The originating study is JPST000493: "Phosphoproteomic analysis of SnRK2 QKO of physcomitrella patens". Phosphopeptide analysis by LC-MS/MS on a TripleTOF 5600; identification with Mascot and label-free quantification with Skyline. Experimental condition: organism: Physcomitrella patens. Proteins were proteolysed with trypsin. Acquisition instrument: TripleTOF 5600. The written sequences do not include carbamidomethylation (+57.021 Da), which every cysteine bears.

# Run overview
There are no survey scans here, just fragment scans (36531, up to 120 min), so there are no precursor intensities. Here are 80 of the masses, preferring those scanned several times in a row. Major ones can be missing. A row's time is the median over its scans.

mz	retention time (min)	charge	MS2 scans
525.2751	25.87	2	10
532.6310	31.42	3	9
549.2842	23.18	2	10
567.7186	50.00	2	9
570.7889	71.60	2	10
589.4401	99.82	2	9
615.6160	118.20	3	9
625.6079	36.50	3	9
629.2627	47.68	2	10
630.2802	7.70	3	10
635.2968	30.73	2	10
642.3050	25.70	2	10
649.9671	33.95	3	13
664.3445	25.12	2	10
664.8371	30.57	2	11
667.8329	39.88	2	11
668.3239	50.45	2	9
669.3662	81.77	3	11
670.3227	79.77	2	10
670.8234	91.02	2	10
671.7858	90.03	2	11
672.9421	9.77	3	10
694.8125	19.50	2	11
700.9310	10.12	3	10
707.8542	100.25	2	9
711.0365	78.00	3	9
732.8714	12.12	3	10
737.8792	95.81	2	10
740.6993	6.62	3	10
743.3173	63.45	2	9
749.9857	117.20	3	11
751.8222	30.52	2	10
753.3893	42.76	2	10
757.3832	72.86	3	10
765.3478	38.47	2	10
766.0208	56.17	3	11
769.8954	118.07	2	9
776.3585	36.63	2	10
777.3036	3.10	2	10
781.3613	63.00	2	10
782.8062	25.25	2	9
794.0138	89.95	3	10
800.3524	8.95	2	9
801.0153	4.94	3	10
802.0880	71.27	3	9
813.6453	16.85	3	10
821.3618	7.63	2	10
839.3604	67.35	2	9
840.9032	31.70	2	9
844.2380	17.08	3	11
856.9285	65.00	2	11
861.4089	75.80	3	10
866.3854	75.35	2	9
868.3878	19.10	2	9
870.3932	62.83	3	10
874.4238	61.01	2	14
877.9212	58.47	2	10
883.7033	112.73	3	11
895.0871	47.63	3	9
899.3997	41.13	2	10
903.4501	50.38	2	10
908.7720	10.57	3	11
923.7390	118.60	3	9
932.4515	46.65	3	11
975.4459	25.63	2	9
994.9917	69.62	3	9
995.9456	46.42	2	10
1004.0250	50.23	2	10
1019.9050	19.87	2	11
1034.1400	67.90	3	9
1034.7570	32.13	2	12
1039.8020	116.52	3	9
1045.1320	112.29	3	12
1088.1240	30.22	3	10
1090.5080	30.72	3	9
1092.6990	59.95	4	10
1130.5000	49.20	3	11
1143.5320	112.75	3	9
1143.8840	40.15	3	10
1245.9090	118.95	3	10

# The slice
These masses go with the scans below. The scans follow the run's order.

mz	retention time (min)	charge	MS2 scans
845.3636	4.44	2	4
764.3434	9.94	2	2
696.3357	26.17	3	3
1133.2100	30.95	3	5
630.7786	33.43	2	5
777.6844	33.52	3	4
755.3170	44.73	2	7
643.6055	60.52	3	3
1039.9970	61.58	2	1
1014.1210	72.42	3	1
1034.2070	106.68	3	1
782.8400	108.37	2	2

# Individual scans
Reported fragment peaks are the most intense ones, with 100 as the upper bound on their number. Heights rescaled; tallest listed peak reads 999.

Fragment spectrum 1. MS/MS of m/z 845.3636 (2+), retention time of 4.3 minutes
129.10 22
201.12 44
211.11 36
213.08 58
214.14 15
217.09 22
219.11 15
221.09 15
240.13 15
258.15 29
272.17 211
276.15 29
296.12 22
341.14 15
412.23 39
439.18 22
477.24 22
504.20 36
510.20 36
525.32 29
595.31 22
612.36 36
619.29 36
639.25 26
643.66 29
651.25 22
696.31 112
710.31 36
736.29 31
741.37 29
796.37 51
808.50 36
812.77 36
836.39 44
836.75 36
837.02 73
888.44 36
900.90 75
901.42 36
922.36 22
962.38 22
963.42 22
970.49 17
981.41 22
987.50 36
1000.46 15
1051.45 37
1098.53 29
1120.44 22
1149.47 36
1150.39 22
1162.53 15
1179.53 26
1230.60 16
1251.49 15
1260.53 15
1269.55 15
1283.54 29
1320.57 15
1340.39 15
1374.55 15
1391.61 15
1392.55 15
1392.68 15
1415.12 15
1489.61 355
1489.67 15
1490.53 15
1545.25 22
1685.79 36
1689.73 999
Interpreted peaks:
mz,ion
1689.73,prec
1489.61,y_12
272.17,y_2
696.31,y_12-H3PO4 2+
796.37,prec-H3PO4 2+
201.12,b_2
412.23,y_4-H3PO4
510.20,y_4
710.31,y_6
888.44,y_8-H3PO4
1149.47,y_9
736.29,y_12-H2O 2+
525.32,y_5-H3PO4
1179.53,y_10-H3PO4
439.18,y_3
651.25,int. PDQYM[+15.9949]
962.38,b_8-H2O
1392.55,y_11
1162.53,b_10-H2O
1320.57,b_12-H3PO4
1374.55,y_11-H2O
1391.61,y_12-H3PO4
Candidates, best first:
* VTPDQYM[+15.9949]ESLAS[+79.9663]PR (99%)

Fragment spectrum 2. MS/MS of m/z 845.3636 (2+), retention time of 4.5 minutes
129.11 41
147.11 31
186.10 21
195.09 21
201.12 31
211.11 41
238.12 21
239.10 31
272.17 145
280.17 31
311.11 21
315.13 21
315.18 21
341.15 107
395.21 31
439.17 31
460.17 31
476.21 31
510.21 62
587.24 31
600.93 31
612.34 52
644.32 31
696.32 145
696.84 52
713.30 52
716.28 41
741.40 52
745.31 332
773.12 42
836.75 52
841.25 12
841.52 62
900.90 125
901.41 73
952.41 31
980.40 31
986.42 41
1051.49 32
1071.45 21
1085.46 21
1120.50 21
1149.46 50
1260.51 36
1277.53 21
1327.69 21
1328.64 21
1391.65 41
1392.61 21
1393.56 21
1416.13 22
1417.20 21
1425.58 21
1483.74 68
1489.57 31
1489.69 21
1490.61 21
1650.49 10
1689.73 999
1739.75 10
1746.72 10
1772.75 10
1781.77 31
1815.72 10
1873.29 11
The same precursor as scan 1 and at about the same time. The peaks in common include scan 1's b_2, y_2, y_3, y_4 and y_9.
Interpreted peaks:
mz,ion
1689.73,prec
745.31,y_12 2+
696.32,y_12-H3PO4 2+
272.17,y_2
510.21,y_4
741.40,y_7-H3PO4
612.34,y_6-H3PO4
1149.46,y_9
986.42,y_8
1391.65,y_12-H3PO4
1260.51,y_10-NH3
1051.49,y_9-H3PO4
201.12,b_2
280.17,b_3-H2O
439.17,y_3
952.41,a_8
980.40,b_8
1277.53,y_10
Candidates, best first:
* VTPDQYM[+15.9949]ESLAS[+79.9663]PR (99%)

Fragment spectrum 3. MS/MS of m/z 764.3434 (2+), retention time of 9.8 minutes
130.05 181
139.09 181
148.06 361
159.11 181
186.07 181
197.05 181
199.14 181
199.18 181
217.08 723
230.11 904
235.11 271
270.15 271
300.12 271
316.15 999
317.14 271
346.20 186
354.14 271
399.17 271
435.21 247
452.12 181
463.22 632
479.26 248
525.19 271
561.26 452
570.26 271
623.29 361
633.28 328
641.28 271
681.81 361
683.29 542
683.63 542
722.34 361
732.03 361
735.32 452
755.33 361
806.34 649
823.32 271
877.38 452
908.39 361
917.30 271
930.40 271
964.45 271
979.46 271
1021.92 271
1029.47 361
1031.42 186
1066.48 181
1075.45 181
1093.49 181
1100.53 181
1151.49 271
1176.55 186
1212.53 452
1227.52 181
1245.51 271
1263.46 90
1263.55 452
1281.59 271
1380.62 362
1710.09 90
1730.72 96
Interpreted peaks:
mz,ion
316.15,b_3
217.08,b_2
806.34,y_8
463.22,b_4
735.32,y_7
877.38,y_9
1212.53,y_12
1263.55,b_13-H2O
1380.62,b_14
148.06,y_1
722.34,b_7
755.33,prec-H2O 2+
908.39,b_9
633.28,b_6-H2O
317.14,int. QTS
435.21,y_4
1075.45,b_11-H2O
1093.49,b_11
Candidates, best first:
* SEVFSTAADGQTSVE (99%)

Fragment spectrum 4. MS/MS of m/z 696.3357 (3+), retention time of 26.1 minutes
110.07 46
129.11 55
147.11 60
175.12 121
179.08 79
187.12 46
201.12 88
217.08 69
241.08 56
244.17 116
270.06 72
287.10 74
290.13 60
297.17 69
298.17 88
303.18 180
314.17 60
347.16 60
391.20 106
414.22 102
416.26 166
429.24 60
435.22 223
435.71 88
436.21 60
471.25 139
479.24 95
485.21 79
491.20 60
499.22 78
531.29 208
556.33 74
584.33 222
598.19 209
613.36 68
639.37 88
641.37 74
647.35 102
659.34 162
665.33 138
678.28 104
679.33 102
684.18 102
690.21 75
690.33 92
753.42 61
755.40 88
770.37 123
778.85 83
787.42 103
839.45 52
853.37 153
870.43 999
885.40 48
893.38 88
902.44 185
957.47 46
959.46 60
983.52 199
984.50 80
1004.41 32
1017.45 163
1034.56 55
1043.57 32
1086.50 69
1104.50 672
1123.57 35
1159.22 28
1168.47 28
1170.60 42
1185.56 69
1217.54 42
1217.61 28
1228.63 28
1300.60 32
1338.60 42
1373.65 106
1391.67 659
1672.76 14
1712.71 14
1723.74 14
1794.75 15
Interpreted peaks:
mz,ion
870.43,b_8
1104.50,y_9
584.33,b_5
531.29,y_4
983.52,b_9
902.44,y_7
303.18,y_2
416.26,y_3
1017.45,y_8
659.34,y_5
471.25,b_4
770.37,y_6-NH3
175.12,y_1
787.42,y_6
414.22,b_3
690.33,prec-H2O 3+
435.71,b_8 2+
755.40,b_7
778.85,b_14 2+
287.10,int. GND
556.33,a_5
1086.50,y_9-H2O
1185.56,b_11
885.40,y_7-NH3
1300.60,b_12
Candidates, best first:
* RWAGLGNDISDDQQDIQR (99%)

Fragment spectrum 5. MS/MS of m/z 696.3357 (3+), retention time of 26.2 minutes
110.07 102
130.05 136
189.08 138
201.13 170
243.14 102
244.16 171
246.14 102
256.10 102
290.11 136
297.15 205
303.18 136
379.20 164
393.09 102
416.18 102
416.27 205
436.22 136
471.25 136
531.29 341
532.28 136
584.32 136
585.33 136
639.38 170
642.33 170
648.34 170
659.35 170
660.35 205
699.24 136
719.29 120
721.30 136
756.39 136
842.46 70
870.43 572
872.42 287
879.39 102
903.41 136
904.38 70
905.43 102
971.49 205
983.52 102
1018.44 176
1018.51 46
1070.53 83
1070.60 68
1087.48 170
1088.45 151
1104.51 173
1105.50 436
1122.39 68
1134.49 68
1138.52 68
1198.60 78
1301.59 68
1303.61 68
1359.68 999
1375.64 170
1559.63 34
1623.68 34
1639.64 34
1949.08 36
Same precursor as scan 4 and at about the same time. Shared peaks include that scan's b_4, b_8, b_9, y_2, y_3, y_4, y_5 and y_9.
Interpreted peaks:
mz,ion
870.43,b_8
531.29,y_4
416.27,y_3
1104.51,y_9
642.33,y_5-NH3
659.35,y_5
1087.48,y_9-NH3
303.18,y_2
471.25,b_4
983.52,b_9
1070.53,b_10
Candidates, best first:
* RWAGLGNDISDDQQDIQR (98%)

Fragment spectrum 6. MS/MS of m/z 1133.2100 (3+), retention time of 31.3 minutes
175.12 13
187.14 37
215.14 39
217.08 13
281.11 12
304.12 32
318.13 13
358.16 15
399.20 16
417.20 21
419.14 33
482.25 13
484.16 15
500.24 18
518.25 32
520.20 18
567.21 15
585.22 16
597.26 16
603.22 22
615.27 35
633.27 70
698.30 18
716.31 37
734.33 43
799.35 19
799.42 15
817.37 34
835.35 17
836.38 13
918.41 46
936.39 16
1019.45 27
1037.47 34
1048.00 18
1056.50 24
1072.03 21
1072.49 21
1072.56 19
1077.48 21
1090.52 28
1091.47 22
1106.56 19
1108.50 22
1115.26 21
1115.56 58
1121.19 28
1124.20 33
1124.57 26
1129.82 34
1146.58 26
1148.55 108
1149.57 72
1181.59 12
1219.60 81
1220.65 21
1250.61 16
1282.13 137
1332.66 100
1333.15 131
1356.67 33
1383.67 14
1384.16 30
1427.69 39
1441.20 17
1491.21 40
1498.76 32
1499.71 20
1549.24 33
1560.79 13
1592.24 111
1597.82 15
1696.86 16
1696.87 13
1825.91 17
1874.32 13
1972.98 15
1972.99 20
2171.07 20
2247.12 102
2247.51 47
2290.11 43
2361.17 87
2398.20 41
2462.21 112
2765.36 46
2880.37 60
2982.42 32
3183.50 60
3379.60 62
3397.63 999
Interpreted peaks:
mz,ion
3397.63,prec
1282.13,y_23 2+
2462.21,y_22
1592.24,y_29 2+
1148.55,y_9
1332.66,y_24 2+
2361.17,y_21
1219.60,y_10
633.27,b_6
2880.37,y_26
3183.50,y_29
918.41,b_9-H2O
2765.36,y_25
734.33,b_7
2290.11,y_20
2398.20,y_22-CH4SO
1491.21,y_27 2+
1427.69,y_12
215.14,b_2
187.14,a_2
716.31,b_7-H2O
615.27,b_6-H2O
1037.47,b_10
817.37,b_8-H2O
1356.67,y_11
419.14,int. SDTD
518.25,b_5
1498.76,y_13
1019.45,b_10-H2O
1108.50,b_11
1072.03,y_19 2+
417.20,b_4
500.24,b_5-H2O
1825.91,y_16
1696.86,y_15
799.42,y_14 2+
1972.98,y_17
1597.82,y_14
318.13,int. TDT
Candidates, best first:
* TISDTDTTTTAM[+15.9949]AVFEVVAAHAPNEEYIVER (99%)

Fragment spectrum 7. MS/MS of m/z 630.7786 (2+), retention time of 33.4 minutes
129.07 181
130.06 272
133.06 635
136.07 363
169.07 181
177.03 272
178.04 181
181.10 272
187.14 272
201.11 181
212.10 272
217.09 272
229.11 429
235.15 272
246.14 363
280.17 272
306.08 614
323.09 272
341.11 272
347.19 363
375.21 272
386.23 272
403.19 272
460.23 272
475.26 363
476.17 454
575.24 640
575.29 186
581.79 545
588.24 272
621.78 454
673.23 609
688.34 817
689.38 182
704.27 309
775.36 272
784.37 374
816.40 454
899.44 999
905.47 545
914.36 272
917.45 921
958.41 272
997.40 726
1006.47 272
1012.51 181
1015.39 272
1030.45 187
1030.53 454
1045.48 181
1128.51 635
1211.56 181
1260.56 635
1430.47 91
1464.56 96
Interpreted peaks:
mz,ion
917.45,b_9-H3PO4
688.34,b_7-H3PO4
997.40,b_9-H2O
575.24,b_6-H3PO4
133.06,y_1
1128.51,b_10
1260.56,prec
673.23,b_6
581.79,prec-H3PO4 2+
1030.53,b_10-H3PO4
621.78,prec-H2O 2+
816.40,b_8-H3PO4
229.11,y_2-NH3
246.14,y_2
347.19,y_3
475.26,y_4
235.15,a_2
403.19,b_4-H3PO4
914.36,b_8
129.07,int. AG
Candidates, best first:
* VYS[+79.9663]AGDIQTLN (99%)

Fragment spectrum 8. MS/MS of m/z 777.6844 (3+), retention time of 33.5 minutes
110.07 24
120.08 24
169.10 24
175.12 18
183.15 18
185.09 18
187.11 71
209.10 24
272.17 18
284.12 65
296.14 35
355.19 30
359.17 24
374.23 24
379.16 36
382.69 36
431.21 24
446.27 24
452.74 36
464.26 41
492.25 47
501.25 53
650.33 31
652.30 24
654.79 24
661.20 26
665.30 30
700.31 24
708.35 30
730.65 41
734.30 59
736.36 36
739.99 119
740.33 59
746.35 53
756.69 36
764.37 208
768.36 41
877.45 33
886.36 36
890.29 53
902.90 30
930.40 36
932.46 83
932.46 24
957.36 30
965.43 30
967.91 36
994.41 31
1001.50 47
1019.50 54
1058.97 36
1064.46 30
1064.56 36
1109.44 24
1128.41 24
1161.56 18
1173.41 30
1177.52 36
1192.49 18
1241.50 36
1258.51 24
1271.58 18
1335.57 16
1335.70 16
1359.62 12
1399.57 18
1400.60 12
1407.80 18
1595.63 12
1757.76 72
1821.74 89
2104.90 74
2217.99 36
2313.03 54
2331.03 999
Interpreted peaks: no ion series assigned
Candidates, best first: unidentified

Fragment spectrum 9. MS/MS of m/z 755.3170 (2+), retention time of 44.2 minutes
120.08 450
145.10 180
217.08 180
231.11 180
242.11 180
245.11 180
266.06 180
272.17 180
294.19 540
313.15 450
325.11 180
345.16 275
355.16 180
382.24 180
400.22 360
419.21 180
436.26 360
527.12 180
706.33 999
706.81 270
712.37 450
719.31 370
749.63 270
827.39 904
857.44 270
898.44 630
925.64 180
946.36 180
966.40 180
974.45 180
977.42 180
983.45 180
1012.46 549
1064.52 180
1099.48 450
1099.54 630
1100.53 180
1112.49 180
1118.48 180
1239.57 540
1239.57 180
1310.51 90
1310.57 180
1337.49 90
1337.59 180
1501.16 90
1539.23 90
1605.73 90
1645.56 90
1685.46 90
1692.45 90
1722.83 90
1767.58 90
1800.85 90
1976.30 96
Interpreted peaks:
mz,ion
706.33,prec-H3PO4 2+
827.39,y_7
898.44,y_8
1012.46,y_9
1239.57,y_12-H3PO4
120.08,immonium F
313.15,b_4-H3PO4
712.37,y_6
436.26,y_4
145.10,a_2
1118.48,b_12-H3PO4
Candidates, best first:
* TAS[+79.9663]ASNADFEAAFK (70%)
* TASAS[+79.9663]NADFEAAFK (20%)
* T[+79.9663]ASASNADFEAAFK (10%)
The peaks do not settle the modification site.

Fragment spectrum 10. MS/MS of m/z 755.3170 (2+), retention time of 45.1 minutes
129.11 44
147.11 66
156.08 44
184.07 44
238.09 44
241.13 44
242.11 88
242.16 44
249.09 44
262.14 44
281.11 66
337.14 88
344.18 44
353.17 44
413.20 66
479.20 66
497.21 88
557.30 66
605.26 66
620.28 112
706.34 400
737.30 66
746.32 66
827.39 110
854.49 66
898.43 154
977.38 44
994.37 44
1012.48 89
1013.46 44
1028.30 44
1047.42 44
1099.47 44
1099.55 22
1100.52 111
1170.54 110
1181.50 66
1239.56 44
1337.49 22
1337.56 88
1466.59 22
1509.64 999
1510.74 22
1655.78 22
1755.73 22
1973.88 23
Interpreted peaks:
mz,ion
1509.64,prec
706.34,prec-H3PO4 2+
898.43,y_8
620.28,y_12-H3PO4 2+
827.39,y_7
1170.54,y_11
1012.48,y_9
242.11,b_3-H3PO4
1337.56,y_12
746.32,prec-H2O 2+
1047.42,b_11-H3PO4
1239.56,y_12-H3PO4
Candidates, best first:
* TAS[+79.9663]ASNADFEAAFK (85%)

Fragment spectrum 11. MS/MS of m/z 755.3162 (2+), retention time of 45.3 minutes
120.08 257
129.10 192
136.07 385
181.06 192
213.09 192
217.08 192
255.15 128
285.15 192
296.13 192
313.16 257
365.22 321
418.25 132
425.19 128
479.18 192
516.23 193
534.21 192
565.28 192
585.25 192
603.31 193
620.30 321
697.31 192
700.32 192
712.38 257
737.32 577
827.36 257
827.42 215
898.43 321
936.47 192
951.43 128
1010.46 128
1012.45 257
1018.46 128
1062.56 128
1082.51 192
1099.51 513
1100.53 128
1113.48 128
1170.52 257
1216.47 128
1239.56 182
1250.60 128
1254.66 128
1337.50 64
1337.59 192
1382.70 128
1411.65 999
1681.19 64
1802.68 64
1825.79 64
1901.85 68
Interpreted peaks:
mz,ion
1099.51,y_10
898.43,y_8
620.30,y_12-H3PO4 2+
365.22,y_3
120.08,immonium F
712.38,y_6
1170.52,y_11
585.25,b_7-H3PO4
1239.56,y_12-H3PO4
418.25,y_4-H2O
1216.47,b_12
Candidates, best first:
* TAS[+79.9663]ASNADFEAAFK (75%)
* T[+79.9663]ASASNADFEAAFK (20%)
The peaks do not settle the modification site.

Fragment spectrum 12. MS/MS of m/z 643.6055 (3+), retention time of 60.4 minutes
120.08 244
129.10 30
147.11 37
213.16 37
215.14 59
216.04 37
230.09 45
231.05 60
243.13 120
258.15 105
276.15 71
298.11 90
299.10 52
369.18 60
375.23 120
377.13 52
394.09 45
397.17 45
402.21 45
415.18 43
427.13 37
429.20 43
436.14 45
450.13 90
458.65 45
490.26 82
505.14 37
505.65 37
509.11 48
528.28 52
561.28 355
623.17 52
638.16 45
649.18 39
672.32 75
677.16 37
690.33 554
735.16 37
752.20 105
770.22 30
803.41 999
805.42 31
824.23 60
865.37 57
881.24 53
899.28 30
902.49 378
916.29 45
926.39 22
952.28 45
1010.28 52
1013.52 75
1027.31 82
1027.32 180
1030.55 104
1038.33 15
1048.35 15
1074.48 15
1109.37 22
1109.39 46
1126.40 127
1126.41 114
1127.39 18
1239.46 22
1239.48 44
Interpreted peaks: no ion series assigned
Candidates, best first: unassigned

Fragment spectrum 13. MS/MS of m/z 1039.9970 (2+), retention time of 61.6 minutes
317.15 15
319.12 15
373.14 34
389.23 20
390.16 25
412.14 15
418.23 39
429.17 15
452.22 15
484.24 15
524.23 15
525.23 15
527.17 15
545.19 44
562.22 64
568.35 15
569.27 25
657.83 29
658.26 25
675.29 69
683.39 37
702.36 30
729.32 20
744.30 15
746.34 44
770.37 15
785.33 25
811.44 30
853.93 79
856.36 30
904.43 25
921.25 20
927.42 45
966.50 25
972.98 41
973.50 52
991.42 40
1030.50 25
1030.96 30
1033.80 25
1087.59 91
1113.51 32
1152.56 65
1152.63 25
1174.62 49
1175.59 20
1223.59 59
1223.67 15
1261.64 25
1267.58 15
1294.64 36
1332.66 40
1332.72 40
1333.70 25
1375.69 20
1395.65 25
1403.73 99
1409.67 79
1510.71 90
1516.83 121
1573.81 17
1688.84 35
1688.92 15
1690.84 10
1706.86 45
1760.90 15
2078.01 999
Interpreted peaks:
mz,ion
1510.71,y_14
1409.67,y_13
853.93,y_16 2+
1152.56,y_10
1223.59,y_11
1706.86,y_16
927.42,b_10
1294.64,y_12
1688.84,y_16-H2O
373.14,b_4
856.36,b_9
1030.96,prec-H2O 2+
569.27,b_6
785.33,b_8
966.50,y_8
389.23,y_3
Candidates, best first:
* GEDAPVTDAAGEDTFTIIQ[+0.9840]K (70%)

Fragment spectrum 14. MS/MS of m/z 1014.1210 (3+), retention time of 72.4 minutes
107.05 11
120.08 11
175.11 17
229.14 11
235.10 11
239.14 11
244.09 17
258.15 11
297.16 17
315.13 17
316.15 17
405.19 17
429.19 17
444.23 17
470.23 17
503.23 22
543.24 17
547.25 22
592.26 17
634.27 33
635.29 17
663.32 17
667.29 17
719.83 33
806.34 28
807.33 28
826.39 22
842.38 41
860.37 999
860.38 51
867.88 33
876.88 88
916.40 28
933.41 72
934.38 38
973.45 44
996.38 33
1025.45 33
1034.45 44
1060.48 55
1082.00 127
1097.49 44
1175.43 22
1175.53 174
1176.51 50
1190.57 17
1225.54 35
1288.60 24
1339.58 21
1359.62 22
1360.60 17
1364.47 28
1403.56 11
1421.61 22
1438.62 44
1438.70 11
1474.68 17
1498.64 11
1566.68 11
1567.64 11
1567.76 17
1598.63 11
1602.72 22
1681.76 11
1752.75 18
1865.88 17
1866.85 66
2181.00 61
Interpreted peaks:
mz,ion
860.37,y_7
1175.53,y_10
2181.00,b_21
1060.48,y_9
1438.62,b_14
973.45,y_8
842.38,y_7-H2O
934.38,b_10
1225.54,b_12
634.27,y_5
806.34,b_9
916.40,b_10-H2O
1288.60,y_11
547.25,y_4
1359.62,y_12
1421.61,b_14-NH3
1602.72,y_14
1339.58,b_13
1752.75,b_17
470.23,b_5-CH4SO
316.15,int. IDS
1474.68,y_13
1566.68,b_15
Candidates, best first:
* TVGM[+15.9949]EGSGAQYQNVQDAIDSIPESNEER (99%)

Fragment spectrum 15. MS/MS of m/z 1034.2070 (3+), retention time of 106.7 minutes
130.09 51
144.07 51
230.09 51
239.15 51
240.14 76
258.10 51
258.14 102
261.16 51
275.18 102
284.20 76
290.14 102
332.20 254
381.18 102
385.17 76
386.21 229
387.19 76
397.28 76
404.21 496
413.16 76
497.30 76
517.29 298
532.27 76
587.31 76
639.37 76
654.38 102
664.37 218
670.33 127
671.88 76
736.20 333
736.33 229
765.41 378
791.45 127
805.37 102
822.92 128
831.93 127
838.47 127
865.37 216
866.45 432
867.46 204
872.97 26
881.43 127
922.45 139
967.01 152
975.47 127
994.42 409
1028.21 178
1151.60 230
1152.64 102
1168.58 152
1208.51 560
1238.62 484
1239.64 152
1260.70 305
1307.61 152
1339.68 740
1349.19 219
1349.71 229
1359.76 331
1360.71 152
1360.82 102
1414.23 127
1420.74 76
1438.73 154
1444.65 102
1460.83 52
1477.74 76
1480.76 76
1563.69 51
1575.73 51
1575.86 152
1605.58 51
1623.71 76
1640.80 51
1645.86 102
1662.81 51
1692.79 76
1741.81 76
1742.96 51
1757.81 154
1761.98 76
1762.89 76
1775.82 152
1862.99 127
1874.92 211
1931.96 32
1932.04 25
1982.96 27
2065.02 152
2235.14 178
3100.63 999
Interpreted peaks:
mz,ion
1339.68,y_12
404.21,y_3
1238.62,y_11
866.45,y_7
765.41,y_6
1359.76,b_13
1260.70,b_12
517.29,y_4
1151.60,y_10
386.21,y_3-H2O
1349.19,b_26 2+
664.37,y_5
1028.21,prec-H2O 3+
2235.14,b_22
1438.73,y_13
967.01,b_19-NH3 2+
1168.58,b_23 2+
1575.86,b_15
2065.02,b_20
822.92,b_16-H2O 2+
670.33,y_12 2+
791.45,b_7
831.93,b_16 2+
1862.99,b_18
258.14,y_2-NH3
654.38,b_6
1645.86,b_16-NH3
284.20,b_3
387.19,y_3-NH3
397.28,b_4
671.88,b_13-NH3 2+
1420.74,y_13-H2O
1477.74,b_28 2+
1741.81,y_16
1460.83,b_14
130.09,y_1-NH3
1640.80,y_15
872.97,b_17-NH3 2+
1932.04,b_19-H2O
Candidates, best first:
* AIVLEQHPGTTIVTDSVTSDGLTTFIEQK (99%)

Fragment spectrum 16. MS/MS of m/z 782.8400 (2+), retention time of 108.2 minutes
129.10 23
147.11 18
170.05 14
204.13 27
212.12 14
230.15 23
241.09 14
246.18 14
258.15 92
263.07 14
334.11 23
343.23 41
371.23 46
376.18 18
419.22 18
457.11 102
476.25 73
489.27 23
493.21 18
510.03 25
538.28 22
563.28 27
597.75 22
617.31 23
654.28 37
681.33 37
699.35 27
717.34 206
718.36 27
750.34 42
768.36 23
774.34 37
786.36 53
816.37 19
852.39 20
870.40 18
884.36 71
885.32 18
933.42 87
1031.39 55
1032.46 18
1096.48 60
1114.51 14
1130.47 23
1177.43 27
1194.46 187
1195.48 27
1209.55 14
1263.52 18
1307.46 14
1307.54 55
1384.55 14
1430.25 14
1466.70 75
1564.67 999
Interpreted peaks:
mz,ion
1564.67,prec
717.34,y_8
1194.46,y_11
258.15,b_3
933.42,y_10-H3PO4
476.25,y_5
884.36,y_9
1096.48,y_11-H3PO4
1031.39,y_10
1307.54,y_12
786.36,y_9-H3PO4
371.23,b_4
750.34,b_7-H3PO4
774.34,prec-NH3 2+
681.33,b_6
654.28,y_12 2+
204.13,y_2
563.28,y_6
699.35,y_8-H2O
1177.43,y_11-NH3
129.10,y_1-H2O
230.15,a_3
147.11,y_1
419.22,y_4
1209.55,y_12-H3PO4
Candidates, best first:
* SGILYM[+15.9949]S[+79.9663]PGSGSQGK (99%)

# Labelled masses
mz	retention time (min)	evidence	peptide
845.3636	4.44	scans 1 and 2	VTPDQYM[+15.9949]ESLAS[+79.9663]PR
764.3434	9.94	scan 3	SEVFSTAADGQTSVE
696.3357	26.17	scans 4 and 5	RWAGLGNDISDDQQDIQR
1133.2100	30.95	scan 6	TISDTDTTTTAM[+15.9949]AVFEVVAAHAPNEEYIVER
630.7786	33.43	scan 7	VYS[+79.9663]AGDIQTLN
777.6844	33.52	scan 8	no label
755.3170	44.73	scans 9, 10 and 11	TAS[+79.9663]ASNADFEAAFK
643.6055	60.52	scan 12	no label
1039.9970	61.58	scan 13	GEDAPVTDAAGEDTFTIIQ[+0.9840]K (uncertain)
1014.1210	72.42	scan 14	TVGM[+15.9949]EGSGAQYQNVQDAIDSIPESNEER
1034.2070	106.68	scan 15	AIVLEQHPGTTIVTDSVTSDGLTTFIEQK
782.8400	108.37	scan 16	SGILYM[+15.9949]S[+79.9663]PGSGSQGK